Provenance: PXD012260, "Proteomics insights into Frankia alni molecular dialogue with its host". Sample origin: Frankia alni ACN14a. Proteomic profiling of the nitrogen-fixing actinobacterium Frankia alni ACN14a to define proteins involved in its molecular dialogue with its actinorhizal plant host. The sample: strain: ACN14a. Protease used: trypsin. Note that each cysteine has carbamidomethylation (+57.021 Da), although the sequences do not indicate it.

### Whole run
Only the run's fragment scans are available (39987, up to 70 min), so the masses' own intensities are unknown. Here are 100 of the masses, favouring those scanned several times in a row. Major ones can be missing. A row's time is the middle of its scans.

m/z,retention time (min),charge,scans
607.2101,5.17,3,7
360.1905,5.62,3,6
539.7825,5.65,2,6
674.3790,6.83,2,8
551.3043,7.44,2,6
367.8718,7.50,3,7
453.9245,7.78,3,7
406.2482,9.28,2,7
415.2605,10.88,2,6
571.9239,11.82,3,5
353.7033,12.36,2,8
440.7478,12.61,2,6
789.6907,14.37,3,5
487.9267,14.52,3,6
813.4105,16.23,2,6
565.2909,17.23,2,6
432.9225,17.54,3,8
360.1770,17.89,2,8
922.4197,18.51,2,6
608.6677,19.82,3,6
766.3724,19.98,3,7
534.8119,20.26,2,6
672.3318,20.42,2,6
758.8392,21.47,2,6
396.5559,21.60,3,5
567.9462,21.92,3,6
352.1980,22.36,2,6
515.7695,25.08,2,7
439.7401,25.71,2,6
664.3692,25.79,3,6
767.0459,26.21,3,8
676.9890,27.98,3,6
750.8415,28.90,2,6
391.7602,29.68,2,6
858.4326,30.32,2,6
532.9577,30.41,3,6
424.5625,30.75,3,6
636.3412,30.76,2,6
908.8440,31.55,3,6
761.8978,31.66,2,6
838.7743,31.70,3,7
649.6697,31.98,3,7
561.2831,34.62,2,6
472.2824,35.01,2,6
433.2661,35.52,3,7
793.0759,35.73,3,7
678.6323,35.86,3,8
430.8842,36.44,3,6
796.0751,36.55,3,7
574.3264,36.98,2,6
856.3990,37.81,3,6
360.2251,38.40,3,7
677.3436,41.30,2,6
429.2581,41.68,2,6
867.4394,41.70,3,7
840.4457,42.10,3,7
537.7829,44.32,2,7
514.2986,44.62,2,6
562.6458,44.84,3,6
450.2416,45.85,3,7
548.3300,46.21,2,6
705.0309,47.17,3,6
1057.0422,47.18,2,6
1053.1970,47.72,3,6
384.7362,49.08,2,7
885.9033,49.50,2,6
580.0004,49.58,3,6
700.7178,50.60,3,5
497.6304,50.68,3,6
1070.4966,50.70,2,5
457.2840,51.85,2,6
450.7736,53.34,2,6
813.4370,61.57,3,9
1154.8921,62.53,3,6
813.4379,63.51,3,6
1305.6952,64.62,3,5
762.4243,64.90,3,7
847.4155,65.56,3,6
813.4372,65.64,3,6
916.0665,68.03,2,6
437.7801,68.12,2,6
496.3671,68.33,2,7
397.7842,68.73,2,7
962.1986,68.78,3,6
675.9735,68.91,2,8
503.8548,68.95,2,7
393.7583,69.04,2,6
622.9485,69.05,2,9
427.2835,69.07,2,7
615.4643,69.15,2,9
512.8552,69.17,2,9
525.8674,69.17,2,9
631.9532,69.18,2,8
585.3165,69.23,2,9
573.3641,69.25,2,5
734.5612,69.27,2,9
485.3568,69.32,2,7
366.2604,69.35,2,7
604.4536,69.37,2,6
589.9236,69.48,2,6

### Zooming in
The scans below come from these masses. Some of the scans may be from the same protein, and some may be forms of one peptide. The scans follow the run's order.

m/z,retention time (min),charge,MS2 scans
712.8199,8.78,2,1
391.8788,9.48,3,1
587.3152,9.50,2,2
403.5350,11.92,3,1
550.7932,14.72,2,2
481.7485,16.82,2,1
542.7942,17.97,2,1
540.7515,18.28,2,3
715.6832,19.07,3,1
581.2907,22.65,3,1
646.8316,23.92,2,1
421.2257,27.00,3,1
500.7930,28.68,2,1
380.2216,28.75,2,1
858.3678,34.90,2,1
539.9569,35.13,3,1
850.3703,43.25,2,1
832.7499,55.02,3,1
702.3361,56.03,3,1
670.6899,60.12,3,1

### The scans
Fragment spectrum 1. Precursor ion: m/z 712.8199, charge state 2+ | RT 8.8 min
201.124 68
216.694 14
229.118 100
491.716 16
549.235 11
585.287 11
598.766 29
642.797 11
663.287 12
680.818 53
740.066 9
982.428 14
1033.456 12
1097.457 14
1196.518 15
Labelled peaks:
982.428  y8
491.716  y8(2+)
1097.457  y9
549.235  y9(2+)
1196.518  y10
598.766  y10(2+)
663.287  y11(2+)
229.118  b2
1033.456  y9-64
201.124  a2
680.818  prec-64(2+)
Putative peptide: VEVDSSDDRM(+15.99)QK
Estimated confidence: highly likely, 90%
Lower-ranked matches: none
Source protein: Threonine--tRNA ligase (thrS, Q0RFD7)

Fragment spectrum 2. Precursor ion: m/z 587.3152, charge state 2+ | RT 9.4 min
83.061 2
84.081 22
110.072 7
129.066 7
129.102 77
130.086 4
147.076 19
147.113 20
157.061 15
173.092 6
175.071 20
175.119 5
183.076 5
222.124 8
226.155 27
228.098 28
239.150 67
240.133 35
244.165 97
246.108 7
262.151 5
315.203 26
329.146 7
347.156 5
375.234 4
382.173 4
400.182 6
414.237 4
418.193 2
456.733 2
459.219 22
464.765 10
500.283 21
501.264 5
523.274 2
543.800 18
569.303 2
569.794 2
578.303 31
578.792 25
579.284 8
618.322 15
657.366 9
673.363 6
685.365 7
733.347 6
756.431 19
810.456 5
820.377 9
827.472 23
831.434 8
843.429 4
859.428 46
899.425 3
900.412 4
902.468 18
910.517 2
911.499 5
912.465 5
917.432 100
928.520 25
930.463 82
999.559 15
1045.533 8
Labelled peaks:
147.113  y1
244.165  y2
315.203  y3
501.264  y5
657.366  y6
756.431  y7
827.472  y8
414.237  y8(2+)
928.520  y9
464.765  y9(2+)
999.559  y10
500.283  y10(2+)
543.800  y11(2+)
175.071  b2
246.108  b3
347.156  b4
418.193  b5
673.363  b7
859.428  b9
930.463  b10
129.102  y1-18
130.086  y1-17
226.155  y2-18
910.517  y9-18
911.499  y9-17
157.061  b2-18
228.098  b3-18
329.146  b4-18
400.182  b5-18
456.733  b10-18(2+)
147.076  a2
831.434  a9
902.468  a10
578.303  prec-18(2+)
173.092  AT internal
84.081  imm. K-17
Putative peptide: SSATAVRGEAPK
Estimated confidence: almost certain, 99%
Lower-ranked matches: none
Source protein: Transport protein associated with Fe-S cluster assembly ATP-binding component (sufC, Q0RH32)
Likely interfering peptide: QKPSDNELSR, 2+, precursor 587.30. Ions: y1 175.119, y2 262.151, y3 375.234, y5 618.322, y6 733.347, y7 820.377, y8 917.432, y9 1045.533

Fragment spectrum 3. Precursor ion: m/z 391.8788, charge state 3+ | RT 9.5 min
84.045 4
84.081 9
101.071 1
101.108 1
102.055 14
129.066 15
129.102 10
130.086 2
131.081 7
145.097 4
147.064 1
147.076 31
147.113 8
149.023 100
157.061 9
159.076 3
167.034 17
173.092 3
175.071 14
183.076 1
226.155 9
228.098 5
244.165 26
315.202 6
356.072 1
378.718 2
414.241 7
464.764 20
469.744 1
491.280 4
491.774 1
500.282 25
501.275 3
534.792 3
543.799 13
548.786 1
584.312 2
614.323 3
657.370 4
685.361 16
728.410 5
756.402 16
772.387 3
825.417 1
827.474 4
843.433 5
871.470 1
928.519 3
The same neutral mass as scan 2, at another charge and at about the same time. Shared peaks include scan 2's y3, y6, y8, y8(2+), y9, y9(2+), y10(2+) and y11(2+).
Labelled peaks:
147.113  y1
244.165  y2
315.202  y3
657.370  y6
378.718  y7(2+)
827.474  y8
414.241  y8(2+)
928.519  y9
464.764  y9(2+)
500.282  y10(2+)
543.799  y11(2+)
175.071  b2
129.102  y1-18
130.086  y1-17
226.155  y2-18
491.280  y10-18(2+)
491.774  y10-17(2+)
534.792  y11-18(2+)
157.061  b2-18
228.098  b3-18
147.076  a2
131.081  SA-28 internal
145.097  AT-28 internal
159.076  SA internal
173.092  AT internal
84.045  imm. E-18
84.081  imm. K-17
101.108  imm. K
102.055  imm. E
Putative peptide: SSATAVRGEAPK
Estimated confidence: almost certain, 99%
Lower-ranked matches: none
Source protein: Transport protein associated with Fe-S cluster assembly ATP-binding component (sufC, Q0RH32)

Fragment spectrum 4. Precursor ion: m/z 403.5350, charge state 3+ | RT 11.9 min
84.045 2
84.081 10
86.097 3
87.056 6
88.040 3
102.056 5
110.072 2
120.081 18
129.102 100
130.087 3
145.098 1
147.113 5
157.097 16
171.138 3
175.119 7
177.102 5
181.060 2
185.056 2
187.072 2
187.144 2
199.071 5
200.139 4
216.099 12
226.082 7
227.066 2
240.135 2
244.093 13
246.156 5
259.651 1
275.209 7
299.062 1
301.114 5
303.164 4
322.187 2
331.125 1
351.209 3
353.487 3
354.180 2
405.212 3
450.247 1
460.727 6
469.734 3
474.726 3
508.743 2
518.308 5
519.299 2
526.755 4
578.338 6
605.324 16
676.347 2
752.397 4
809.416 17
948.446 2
Labelled peaks:
147.113  y1
275.209  y2
259.651  y5(2+)
605.324  y6
303.164  y6(2+)
752.397  y7
809.416  y8
405.212  y8(2+)
469.734  y9(2+)
526.755  y10(2+)
157.097  b2
130.087  y1-17
460.727  y9-18(2+)
129.102  a2
187.072  EG internal
216.099  NE-28 internal
226.082  NE-18 internal
244.093  NE internal
301.114  NEG internal
331.125  SGGE internal
84.045  imm. E-18
84.081  imm. K-17
87.056  imm. N
102.056  imm. E
120.081  imm. F
Putative peptide: GVNEGFSGGEKK
Estimated confidence: almost certain, 99%
Lower-ranked matches: none
Source protein: Transport protein associated with Fe-S cluster assembly ATP-binding component (sufC, Q0RH32)

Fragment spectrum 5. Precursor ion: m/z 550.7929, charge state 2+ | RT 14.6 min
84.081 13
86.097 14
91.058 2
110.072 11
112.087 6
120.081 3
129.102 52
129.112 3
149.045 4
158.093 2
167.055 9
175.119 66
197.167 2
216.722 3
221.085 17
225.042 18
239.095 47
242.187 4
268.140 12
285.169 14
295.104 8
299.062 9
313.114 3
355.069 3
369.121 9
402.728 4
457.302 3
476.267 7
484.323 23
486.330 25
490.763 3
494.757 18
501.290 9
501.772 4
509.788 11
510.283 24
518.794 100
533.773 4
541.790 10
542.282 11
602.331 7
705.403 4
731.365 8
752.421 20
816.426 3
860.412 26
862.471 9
Labelled peaks:
175.119  y1
816.426  y6
285.169  b2
158.093  y1-17
752.421  y6-64
268.140  b2-17
862.471  b7-64
518.794  prec-64(2+)
541.790  prec-18(2+)
542.282  prec-17(2+)
86.097  imm. L/I
110.072  imm. H
112.087  imm. R-17
120.081  imm. F
129.112  imm. R
Putative peptide: QRPFM(+15.99)IHR
Estimated confidence: highly likely, 85%
Lower-ranked matches: none
Source protein: Threonine--tRNA ligase (thrS, Q0RFD7)

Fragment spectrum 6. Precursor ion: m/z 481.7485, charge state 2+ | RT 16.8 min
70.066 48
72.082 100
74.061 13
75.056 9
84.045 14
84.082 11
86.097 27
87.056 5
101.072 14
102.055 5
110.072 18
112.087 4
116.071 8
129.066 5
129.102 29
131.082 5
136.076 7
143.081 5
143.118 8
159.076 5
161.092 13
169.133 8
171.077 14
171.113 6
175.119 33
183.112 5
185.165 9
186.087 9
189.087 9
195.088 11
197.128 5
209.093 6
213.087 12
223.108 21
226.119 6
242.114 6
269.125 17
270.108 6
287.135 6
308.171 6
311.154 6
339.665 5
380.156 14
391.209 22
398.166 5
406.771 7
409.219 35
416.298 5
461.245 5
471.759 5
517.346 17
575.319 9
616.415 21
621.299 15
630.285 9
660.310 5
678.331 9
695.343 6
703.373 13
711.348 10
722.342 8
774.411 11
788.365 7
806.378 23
Labelled peaks:
175.119  y1
575.319  y5
703.373  y7
774.411  y8
189.087  b2
171.077  b2-18
242.114  b3-18
74.061  a1
161.092  a2
84.045  imm. E-18
86.097  imm. L/I
102.055  imm. E
112.087  imm. R-17
Putative peptide: TSAGAELSAR
Estimated confidence: highly likely, 90%
Lower-ranked matches: none
Source protein: Helicase ATP-binding domain-containing protein (FRAAL2151, Q0RNT6)
Likely interfering peptide: NKTGNDPVVTLKR, 3+, precursor 481.28. Ions: y3 416.298, y4 517.346, y5 616.415, b6 630.285

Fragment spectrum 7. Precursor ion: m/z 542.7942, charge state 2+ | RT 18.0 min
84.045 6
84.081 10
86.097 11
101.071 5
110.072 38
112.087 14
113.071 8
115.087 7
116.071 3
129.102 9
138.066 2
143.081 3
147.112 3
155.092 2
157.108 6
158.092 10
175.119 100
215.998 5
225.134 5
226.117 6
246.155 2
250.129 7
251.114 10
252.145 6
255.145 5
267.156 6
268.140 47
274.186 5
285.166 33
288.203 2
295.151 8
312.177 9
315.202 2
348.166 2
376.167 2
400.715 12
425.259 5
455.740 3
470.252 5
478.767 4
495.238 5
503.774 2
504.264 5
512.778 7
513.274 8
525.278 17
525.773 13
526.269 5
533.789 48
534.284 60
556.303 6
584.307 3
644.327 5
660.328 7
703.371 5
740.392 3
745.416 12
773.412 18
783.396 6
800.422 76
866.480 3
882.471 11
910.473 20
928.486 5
Relative to scan 5, the neutral mass is about 16.00 Da lighter. Recurring here: that scan's b2 and y1. Moved by the same mass: that scan's y6 to 800.422.
Labelled peaks:
175.119  y1
312.177  y2
425.259  y3
556.303  y4
703.371  y5
800.422  y6
400.715  y6(2+)
478.767  y7(2+)
285.166  b2
660.328  b5
773.412  b6
910.473  b7
455.740  b7(2+)
157.108  y1-18
158.092  y1-17
295.151  y2-17
783.396  y6-17
470.252  y7-17(2+)
267.156  b2-18
268.140  b2-17
101.071  a1
745.416  a6
882.471  a7
533.789  prec-18(2+)
534.284  prec-17(2+)
376.167  PFM internal
84.045  imm. Q-17
86.097  imm. L/I
110.072  imm. H
112.087  imm. R-17
Putative peptide: QRPFMIHR
Estimated confidence: almost certain, 99%
Lower-ranked matches: none
Source protein: Threonine--tRNA ligase (thrS, Q0RFD7)

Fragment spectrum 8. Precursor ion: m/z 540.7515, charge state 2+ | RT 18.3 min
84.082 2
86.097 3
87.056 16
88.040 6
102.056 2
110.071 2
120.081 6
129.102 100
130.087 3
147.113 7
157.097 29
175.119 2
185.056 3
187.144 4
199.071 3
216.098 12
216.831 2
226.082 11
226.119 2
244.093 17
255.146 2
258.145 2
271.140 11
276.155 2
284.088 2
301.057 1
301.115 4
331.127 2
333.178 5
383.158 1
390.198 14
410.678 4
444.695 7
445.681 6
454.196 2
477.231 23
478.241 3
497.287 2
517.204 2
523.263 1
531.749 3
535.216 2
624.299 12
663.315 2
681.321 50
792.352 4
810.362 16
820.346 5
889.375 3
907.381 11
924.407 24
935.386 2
Compared with scan 4, the neutral mass is about 128.09 Da lighter. The peaks in common include scan 4's b2 and y1. Shifted by that mass: that scan's y6 to 477.231 (y5 here), y7 to 624.299 (y6 here), y8 to 681.321 (y7 here).
Labelled peaks:
147.113  y1
276.155  y2
333.178  y3
390.198  y4
477.231  y5
624.299  y6
681.321  y7
810.362  y8
924.407  y9
157.097  b2
271.140  b3
130.087  y1-17
258.145  y2-18
663.315  y7-18
792.352  y8-18
907.381  y9-17
454.196  y9-17(2+)
383.158  b4-17
129.102  a2
531.749  prec-18(2+)
216.098  NE-28 internal
226.082  NE-18 internal
244.093  NE internal
301.115  NEG internal
331.127  SGGE internal
84.082  imm. K-17
87.056  imm. N
102.056  imm. E
120.081  imm. F
Putative peptide: GVNEGFSGGEK
Estimated confidence: almost certain, 99%
Lower-ranked matches: none
Source protein: Transport protein associated with Fe-S cluster assembly ATP-binding component (sufC, Q0RH32)

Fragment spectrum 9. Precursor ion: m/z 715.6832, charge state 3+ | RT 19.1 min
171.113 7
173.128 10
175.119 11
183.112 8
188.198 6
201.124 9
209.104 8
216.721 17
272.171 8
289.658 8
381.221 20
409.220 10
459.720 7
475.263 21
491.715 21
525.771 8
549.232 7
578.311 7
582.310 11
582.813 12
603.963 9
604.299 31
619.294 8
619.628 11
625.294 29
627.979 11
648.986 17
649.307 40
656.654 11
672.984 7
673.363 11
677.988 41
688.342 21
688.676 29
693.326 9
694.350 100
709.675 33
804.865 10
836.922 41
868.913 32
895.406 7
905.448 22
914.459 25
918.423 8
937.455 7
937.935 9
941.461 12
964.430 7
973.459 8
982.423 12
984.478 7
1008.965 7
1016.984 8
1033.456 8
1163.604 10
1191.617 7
Against scan 1, the neutral mass is about 720.40 Da heavier. The peaks in common include that scan's y8, y8(2+) and y9(2+).
Labelled peaks:
578.311  y4
289.658  y4(2+)
693.326  y5
895.406  y7
982.423  y8
491.715  y8(2+)
549.232  y9(2+)
868.913  y15(2+)
937.455  y16(2+)
625.294  y16(3+)
677.988  y18(3+)
201.124  b2
409.220  b4
475.263  b9(2+)
1163.604  b11
582.310  b11(2+)
918.423  y8-64
459.720  y8-64(2+)
1033.456  y9-64
905.448  y16-64(2+)
183.112  b2-18
173.128  a2
381.221  a4
694.350  prec-64(3+)
709.675  prec-18(3+)
582.813  b11(2+) 13C
Putative peptide: LSAHGVRVEVDSSDDRM(+15.99)QK
Estimated confidence: almost certain, 99%
Lower-ranked matches: none
Source protein: Threonine--tRNA ligase (thrS, Q0RFD7)

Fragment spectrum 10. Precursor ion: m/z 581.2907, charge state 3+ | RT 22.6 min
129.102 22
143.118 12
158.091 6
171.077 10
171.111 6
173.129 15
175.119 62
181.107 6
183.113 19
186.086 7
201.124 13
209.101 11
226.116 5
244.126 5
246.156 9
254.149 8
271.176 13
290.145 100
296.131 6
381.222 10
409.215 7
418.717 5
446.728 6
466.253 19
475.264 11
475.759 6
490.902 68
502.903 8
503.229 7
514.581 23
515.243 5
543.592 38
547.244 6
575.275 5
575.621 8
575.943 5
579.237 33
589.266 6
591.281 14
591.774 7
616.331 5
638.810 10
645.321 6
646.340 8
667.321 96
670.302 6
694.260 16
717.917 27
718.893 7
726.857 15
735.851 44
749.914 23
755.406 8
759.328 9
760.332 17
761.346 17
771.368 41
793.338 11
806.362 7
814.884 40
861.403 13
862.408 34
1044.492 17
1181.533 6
Relative to scan 9, the neutral mass is about 403.18 Da lighter. Shared peaks include that scan's b2, b4 and b9(2+). Shifted by that mass, divided by the ion's charge: that scan's y5 to 290.145 (y2 here), y8 to 579.237 (y5 here), y15(2+) to 667.321 (y12(2+) here), y16(2+) to 735.851 (y13(2+) here), y16(3+) to 490.902 (y13(3+) here).
Labelled peaks:
175.119  y1
290.145  y2
579.237  y5
694.260  y6
793.338  y7
638.810  y11(2+)
667.321  y12(2+)
735.851  y13(2+)
490.902  y13(3+)
771.368  y14(2+)
514.581  y14(3+)
814.884  y15(2+)
543.592  y15(3+)
201.124  b2
409.215  b4
475.264  b9(2+)
726.857  b14(2+)
158.091  y1-17
183.113  b2-18
254.149  b3-18
173.129  a2
381.222  a4
Putative peptide: LSAHGVRVEVDSSDDR
Estimated confidence: highly likely, 90%
Lower-ranked matches: none
Source protein: Threonine--tRNA ligase (thrS, Q0RFD7)

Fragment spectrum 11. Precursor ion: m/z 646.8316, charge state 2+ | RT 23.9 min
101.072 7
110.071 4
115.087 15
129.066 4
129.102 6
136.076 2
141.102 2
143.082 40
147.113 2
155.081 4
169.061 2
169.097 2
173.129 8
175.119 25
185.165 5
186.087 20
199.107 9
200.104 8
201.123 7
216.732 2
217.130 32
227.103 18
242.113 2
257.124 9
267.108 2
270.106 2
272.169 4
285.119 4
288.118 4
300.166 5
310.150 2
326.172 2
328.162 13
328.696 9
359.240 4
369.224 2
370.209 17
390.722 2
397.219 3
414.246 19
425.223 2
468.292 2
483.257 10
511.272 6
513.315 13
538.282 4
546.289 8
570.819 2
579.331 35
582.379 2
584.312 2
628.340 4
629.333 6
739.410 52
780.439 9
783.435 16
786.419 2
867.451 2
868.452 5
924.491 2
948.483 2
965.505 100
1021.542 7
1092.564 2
Labelled peaks:
175.119  y1
414.246  y4
513.315  y5
739.410  y7
370.209  y7(2+)
868.452  y8
965.505  y9
483.257  y9(2+)
143.082  b2
200.104  b3
328.162  b4
300.166  y3-17
397.219  y4-17
948.483  y9-17
538.282  y10-18(2+)
310.150  b4-18
115.087  a2
129.066  AG internal
141.102  PA-28 internal
169.097  PA internal
186.087  GQ internal
199.107  PE-28 internal
227.103  PE internal
257.124  AGQ internal
326.172  PEV internal
101.072  imm. Q
Putative peptide: AAGQPEPEVPAAR
Estimated confidence: almost certain, 99%
Lower-ranked matches: none
Source protein: Helicase ATP-binding domain-containing protein (FRAAL2151, Q0RNT6)

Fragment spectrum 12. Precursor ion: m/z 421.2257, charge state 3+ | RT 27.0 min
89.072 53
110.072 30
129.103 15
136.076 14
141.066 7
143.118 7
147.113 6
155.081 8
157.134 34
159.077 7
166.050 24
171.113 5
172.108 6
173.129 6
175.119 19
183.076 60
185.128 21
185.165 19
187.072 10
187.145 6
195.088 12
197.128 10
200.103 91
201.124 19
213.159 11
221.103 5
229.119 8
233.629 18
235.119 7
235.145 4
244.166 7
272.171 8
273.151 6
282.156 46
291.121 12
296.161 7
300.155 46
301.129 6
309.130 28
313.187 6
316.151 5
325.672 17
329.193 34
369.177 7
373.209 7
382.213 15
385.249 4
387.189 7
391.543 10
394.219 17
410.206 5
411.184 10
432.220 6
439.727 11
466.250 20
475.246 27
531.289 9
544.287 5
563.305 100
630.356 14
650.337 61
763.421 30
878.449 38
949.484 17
Labelled peaks:
175.119  y1
272.171  y2
329.193  y3
466.250  y4
233.629  y4(2+)
563.305  y5
282.156  y5(2+)
650.337  y6
325.672  y6(2+)
763.421  y7
382.213  y7(2+)
878.449  y8
439.727  y8(2+)
949.484  y9
475.246  y9(2+)
200.103  b2
313.187  b3
373.209  y7-18(2+)
183.076  b2-17
296.161  b3-17
172.108  a2
155.081  GP internal
157.134  LA-28 internal
159.077  AD-28 internal
173.129  LS-28 internal
185.128  LA internal
187.072  AD internal
195.088  HG internal
201.124  LS internal
229.119  DL internal
235.119  PH internal
300.155  LAD internal
316.151  DLS internal
387.189  ADLS internal
110.072  imm. H
Putative peptide: AQLADLSPHGPR
Estimated confidence: almost certain, 99%
Lower-ranked matches: none
Source protein: Urease accessory protein UreG (ureG, Q0RM12)

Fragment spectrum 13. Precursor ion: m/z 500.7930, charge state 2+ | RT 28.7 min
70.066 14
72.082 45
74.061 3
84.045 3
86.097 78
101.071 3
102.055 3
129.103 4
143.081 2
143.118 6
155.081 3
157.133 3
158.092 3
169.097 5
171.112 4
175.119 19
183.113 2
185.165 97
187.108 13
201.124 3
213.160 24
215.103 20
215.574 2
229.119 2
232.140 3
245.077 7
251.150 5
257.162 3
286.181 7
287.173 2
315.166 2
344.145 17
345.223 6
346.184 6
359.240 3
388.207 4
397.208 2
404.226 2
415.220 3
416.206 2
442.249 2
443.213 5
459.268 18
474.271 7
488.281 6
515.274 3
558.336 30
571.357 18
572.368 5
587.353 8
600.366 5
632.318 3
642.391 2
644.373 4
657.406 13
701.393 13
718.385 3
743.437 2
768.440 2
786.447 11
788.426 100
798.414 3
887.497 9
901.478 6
Labelled peaks:
175.119  y1
345.223  y3
474.271  y4
587.353  y5
644.373  y6
701.393  y7
788.426  y8
887.497  y9
213.160  b2
158.092  y1-17
257.162  y2-17
185.165  a2
143.118  GI-28 internal
169.097  VS-18 internal
171.112  GI internal
187.108  VS internal
315.166  SGGI internal
72.082  imm. V
84.045  imm. E-18
86.097  imm. L/I
102.055  imm. E
Putative peptide: IVSGGIEAVR
Estimated confidence: almost certain, 99%
Lower-ranked matches: none
Source protein: Transport protein associated with Fe-S cluster assembly ATP-binding component (sufC, Q0RH32)

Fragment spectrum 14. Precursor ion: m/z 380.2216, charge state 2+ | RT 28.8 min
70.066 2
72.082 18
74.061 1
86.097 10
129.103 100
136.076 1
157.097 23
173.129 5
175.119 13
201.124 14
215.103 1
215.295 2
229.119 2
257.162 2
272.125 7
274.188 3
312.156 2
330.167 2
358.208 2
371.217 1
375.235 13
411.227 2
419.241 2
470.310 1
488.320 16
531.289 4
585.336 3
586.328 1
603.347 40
Labelled peaks:
175.119  y1
274.188  y2
375.235  y3
488.320  y4
603.347  y5
157.097  b2
272.125  b3
257.162  y2-17
358.208  y3-17
470.310  y4-18
129.103  a2
371.217  prec-18(2+)
173.129  TV-28 internal
201.124  TV internal
215.103  VD internal
229.119  DL internal
312.156  DLT-18 internal
330.167  DLT internal
72.082  imm. V
74.061  imm. T
86.097  imm. L/I
Putative peptide: GVDLTVR
Estimated confidence: almost certain, 99%
Lower-ranked matches: none
Source protein: Transport protein associated with Fe-S cluster assembly ATP-binding component (sufC, Q0RH32)

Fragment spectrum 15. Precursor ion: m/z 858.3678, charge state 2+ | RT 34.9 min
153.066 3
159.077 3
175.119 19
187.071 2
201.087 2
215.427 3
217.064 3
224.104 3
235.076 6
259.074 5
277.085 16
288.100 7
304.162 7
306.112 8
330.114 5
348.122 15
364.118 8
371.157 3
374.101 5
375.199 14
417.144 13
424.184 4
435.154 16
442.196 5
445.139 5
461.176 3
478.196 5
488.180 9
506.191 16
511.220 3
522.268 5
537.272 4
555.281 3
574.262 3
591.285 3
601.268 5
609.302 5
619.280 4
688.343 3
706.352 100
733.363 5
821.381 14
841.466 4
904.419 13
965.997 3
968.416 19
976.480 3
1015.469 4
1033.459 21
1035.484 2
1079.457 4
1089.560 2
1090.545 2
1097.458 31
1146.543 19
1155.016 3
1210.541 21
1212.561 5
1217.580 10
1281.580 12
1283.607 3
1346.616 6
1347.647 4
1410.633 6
Labelled peaks:
175.119  y1
304.162  y2
375.199  y3
522.268  y4
609.302  y5
706.352  y6
821.381  y7
968.416  y8
1097.458  y9
1210.541  y10
1281.580  y11
1410.633  y12
159.077  b2
306.112  b3
435.154  b4
506.191  b5
619.280  b6
591.285  y5-18
688.343  y6-18
904.419  y8-64
1033.459  y9-64
1079.457  y9-18
1146.543  y10-64
1217.580  y11-64
1346.616  y12-64
288.100  b3-18
371.157  b4-64
417.144  b4-18
442.196  b5-64
488.180  b5-18
555.281  b6-64
601.268  b6-18
478.196  a5
201.087  EA internal
217.064  SM(+15.99)-18 internal
235.076  SM(+15.99) internal
259.074  M(+15.99)E-18 internal
277.085  M(+15.99)E internal
330.114  M(+15.99)EA-18 internal
348.122  M(+15.99)EA internal
364.118  SM(+15.99)E internal
Putative peptide: ASM(+15.99)EALEM(+15.99)DPSFAER
Estimated confidence: almost certain, 99%
Lower-ranked matches: none
Source protein: Transport protein associated with Fe-S cluster assembly ATP-binding component (sufC, Q0RH32)

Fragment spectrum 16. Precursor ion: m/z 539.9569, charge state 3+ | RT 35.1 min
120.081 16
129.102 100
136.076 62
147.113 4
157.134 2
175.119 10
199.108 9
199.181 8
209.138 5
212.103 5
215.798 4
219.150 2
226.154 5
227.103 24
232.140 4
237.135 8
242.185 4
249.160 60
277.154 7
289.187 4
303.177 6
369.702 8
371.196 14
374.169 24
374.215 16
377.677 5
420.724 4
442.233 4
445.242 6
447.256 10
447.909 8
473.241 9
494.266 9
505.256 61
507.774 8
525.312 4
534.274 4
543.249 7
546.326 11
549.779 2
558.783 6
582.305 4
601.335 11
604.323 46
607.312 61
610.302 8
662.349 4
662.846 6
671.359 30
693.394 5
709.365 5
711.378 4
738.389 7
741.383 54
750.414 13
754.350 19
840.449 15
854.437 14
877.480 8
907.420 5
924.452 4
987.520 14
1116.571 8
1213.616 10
Labelled peaks:
175.119  y1
232.140  y2
303.177  y3
374.215  y4
505.256  y5
604.323  y6
741.383  y7
371.196  y7(2+)
840.449  y8
987.520  y9
494.266  y9(2+)
1116.571  y10
558.783  y10(2+)
1213.616  y11
607.312  y11(2+)
671.359  y12(2+)
447.909  y12(3+)
277.154  b2
877.480  b7
507.774  b8(2+)
549.779  y10-18(2+)
662.349  y12-18(2+)
662.846  y12-17(2+)
249.160  a2
199.108  PE-28 internal
209.138  VH-28 internal
226.154  KP internal
227.103  PE internal
237.135  VH internal
242.185  IK internal
374.169  PEF internal
473.241  PEFV internal
610.302  PEFVH internal
709.365  PEFVHV internal
120.081  imm. F
136.076  imm. Y
Putative peptide: YIKPEFVHVMAAGR
Estimated confidence: almost certain, 99%
Lower-ranked matches: none
Source protein: Transport protein associated with Fe-S cluster assembly ATP-binding component (sufC, Q0RH32)

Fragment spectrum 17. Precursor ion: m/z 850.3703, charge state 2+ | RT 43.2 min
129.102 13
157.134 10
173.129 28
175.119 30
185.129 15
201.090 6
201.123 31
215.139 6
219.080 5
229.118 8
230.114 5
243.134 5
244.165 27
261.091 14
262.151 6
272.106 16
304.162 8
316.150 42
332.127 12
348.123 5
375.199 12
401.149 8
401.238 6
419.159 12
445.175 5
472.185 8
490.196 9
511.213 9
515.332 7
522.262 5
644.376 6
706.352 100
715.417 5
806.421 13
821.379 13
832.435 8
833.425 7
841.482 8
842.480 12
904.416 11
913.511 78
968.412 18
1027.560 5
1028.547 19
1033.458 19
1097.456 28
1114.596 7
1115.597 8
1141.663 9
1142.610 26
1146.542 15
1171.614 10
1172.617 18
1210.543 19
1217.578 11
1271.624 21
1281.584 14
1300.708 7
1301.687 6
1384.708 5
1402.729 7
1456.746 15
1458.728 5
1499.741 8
Compared with scan 15, the neutral mass is about 15.99 Da lighter. The peaks in common include scan 15's y3, y4, y6, y7, y8, y9, y10 and y11. Shifted by that mass: that scan's b4 to 419.159, b5 to 490.196.
Labelled peaks:
175.119  y1
304.162  y2
375.199  y3
522.262  y4
706.352  y6
821.379  y7
968.412  y8
1097.456  y9
1210.543  y10
1281.584  y11
419.159  b4
490.196  b5
904.416  y8-64
1033.458  y9-64
1146.542  y10-64
1217.578  y11-64
272.106  b3-18
401.149  b4-18
472.185  b5-18
332.127  MEA internal
348.123  SME internal
Putative peptide: ASMEALEM(+15.99)DPSFAER
Estimated confidence: almost certain, 99%
Lower-ranked matches: none
Source protein: Transport protein associated with Fe-S cluster assembly ATP-binding component (sufC, Q0RH32)

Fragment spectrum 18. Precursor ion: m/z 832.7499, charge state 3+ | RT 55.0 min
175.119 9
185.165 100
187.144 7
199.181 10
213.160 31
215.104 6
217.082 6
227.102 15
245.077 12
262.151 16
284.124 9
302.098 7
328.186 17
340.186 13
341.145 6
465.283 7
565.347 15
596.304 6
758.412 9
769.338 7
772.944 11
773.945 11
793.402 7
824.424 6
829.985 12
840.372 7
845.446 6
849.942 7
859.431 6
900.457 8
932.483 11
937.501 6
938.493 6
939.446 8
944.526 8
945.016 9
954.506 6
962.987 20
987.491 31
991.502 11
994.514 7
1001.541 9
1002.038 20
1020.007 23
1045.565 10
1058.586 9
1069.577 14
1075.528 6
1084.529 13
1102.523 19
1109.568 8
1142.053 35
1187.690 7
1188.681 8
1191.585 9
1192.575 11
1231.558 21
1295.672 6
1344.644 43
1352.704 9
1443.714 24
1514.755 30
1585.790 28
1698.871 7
Labelled peaks:
565.347  y4
900.457  y7
987.491  y8
1102.523  y9
1231.558  y10
1344.644  y11
1443.714  y12
1514.755  y13
1585.790  y14
793.402  y14(2+)
1698.871  y15
849.942  y15(2+)
962.987  y17(2+)
991.502  y18(2+)
1020.007  y19(2+)
1084.529  y20(2+)
1142.053  y21(2+)
1191.585  y22(2+)
213.160  b2
328.186  b3
1075.528  y20-18(2+)
185.165  a2
215.104  VD internal
217.082  DE-28 internal
227.102  PE internal
245.077  DE internal
284.124  GPE internal
302.098  DEG internal
340.186  PEL internal
341.145  EGGP internal
Putative peptide: IVDEGGPELAAVLEDSGYDRYVK with an M+1 precursor
Estimated confidence: almost certain, 99%
Lower-ranked matches: none
Source protein: Transport protein associated with Fe-S cluster assembly ATP-binding component (sufC, Q0RH32)

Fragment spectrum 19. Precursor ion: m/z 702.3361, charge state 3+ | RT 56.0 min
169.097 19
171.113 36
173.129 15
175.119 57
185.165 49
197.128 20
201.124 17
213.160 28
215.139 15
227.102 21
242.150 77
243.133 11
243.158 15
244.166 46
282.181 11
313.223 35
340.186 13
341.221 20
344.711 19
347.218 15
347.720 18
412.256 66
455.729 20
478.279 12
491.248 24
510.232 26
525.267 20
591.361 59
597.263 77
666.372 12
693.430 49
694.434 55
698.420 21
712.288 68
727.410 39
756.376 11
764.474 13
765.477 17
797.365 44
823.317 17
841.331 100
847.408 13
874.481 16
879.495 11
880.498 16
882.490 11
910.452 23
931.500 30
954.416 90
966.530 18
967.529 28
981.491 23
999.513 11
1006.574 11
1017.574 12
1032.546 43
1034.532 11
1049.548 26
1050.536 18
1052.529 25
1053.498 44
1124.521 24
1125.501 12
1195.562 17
Labelled peaks:
175.119  y1
510.232  y4
597.263  y5
712.288  y6
841.331  y7
954.416  y8
1124.521  y10
1195.562  y11
213.160  b2
797.365  b8
910.452  b9
981.491  b10
1052.529  b11
823.317  y7-18
185.165  a2
340.186  PEL internal
Putative peptide: IVDEGGPELAAVLEDSGYDR
Estimated confidence: almost certain, 99%
Lower-ranked matches: none
Source protein: Transport protein associated with Fe-S cluster assembly ATP-binding component (sufC, Q0RH32)
Likely interfering peptide: IGAVPGIGASLSLSDAPALPAPK, 3+, precursor 701.40. Ions: b2 171.113, b3 242.150, y2 244.166, b4 341.221, y4 412.256, y7 693.430, y9 879.495, y10 966.530

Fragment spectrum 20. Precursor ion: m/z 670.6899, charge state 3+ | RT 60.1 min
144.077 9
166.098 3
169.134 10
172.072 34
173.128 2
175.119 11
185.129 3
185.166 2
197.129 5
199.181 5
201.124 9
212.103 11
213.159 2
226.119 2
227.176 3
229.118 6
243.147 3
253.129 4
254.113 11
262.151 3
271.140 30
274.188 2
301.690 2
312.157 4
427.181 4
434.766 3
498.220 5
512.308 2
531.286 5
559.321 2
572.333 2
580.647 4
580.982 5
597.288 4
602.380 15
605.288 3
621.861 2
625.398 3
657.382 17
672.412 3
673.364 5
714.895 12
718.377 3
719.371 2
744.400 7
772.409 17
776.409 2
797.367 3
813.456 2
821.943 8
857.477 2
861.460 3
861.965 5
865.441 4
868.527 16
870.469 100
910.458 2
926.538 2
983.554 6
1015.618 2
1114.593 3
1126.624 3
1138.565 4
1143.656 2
Labelled peaks:
175.119  y1
602.380  y5
301.690  y5(2+)
1143.656  y10
572.333  y10(2+)
621.861  y11(2+)
657.382  y12(2+)
714.895  y13(2+)
772.409  y14(2+)
821.943  y15(2+)
870.469  y16(2+)
580.647  y16(3+)
172.072  b2
271.140  b3
813.456  y7-17
926.538  y8-17
1126.624  y10-17
861.460  y16-18(2+)
253.129  b3-18
254.113  b3-17
144.077  a2
243.147  a3
169.134  VP-28 internal
173.128  VT-28 internal
197.129  VP internal
199.181  IL-28 internal
201.124  VT internal
227.176  IL internal
229.118  LD internal
312.157  PVD internal
427.181  PVDD internal
498.220  PVDDA internal
597.288  PVDDAV internal
580.982  y16(3+) 13C
861.965  y16-18(2+) 13C
Putative peptide: NGVPVDDAVAEILDAVTRR
Estimated confidence: almost certain, 99%
Lower-ranked matches: none
Source protein: Threonine--tRNA ligase (thrS, Q0RFD7)

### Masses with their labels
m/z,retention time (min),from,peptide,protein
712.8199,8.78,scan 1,VEVDSSDDRM(+15.99)QK,thrS
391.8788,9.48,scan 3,SSATAVRGEAPK,sufC
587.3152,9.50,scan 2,SSATAVRGEAPK,sufC
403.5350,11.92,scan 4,GVNEGFSGGEKK,sufC
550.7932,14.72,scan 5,QRPFM(+15.99)IHR,thrS
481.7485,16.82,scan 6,TSAGAELSAR,Helicase ATP-binding domain-containing protein (Q0RNT6)
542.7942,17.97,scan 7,QRPFMIHR,thrS
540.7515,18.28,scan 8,GVNEGFSGGEK,sufC
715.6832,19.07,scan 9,LSAHGVRVEVDSSDDRM(+15.99)QK,thrS
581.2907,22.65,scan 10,LSAHGVRVEVDSSDDR,thrS
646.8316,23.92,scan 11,AAGQPEPEVPAAR,Helicase ATP-binding domain-containing protein (Q0RNT6)
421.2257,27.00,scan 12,AQLADLSPHGPR,ureG
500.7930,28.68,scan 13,IVSGGIEAVR,sufC
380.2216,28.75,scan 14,GVDLTVR,sufC
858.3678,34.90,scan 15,ASM(+15.99)EALEM(+15.99)DPSFAER,sufC
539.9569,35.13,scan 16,YIKPEFVHVMAAGR,sufC
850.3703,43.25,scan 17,ASMEALEM(+15.99)DPSFAER,sufC
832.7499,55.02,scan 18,IVDEGGPELAAVLEDSGYDRYVK with an M+1 precursor,sufC
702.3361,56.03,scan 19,IVDEGGPELAAVLEDSGYDR,sufC
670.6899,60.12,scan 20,NGVPVDDAVAEILDAVTRR,thrS

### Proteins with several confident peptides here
- Scans 1, 5, 7, 9, 10 and 20: 5 peptides of Threonine--tRNA ligase (thrS, Q0RFD7). These scans cover residues 559-566, 616-634 and 671-689 of its 692 residues.
- Scans 2, 3, 4, 8, 13, 14, 15, 16, 17, 18 and 19: 9 peptides of Transport protein associated with Fe-S cluster assembly ATP-binding component (sufC, Q0RH32). These scans cover residues 22-28, 104-115, 125-151, 182-191 and 210-246 of its 260 residues.
- Scans 6 and 11: 2 peptides of Helicase ATP-binding domain-containing protein (FRAAL2151, Q0RNT6). These scans cover residues 232-241 and 512-524 of its 596 residues.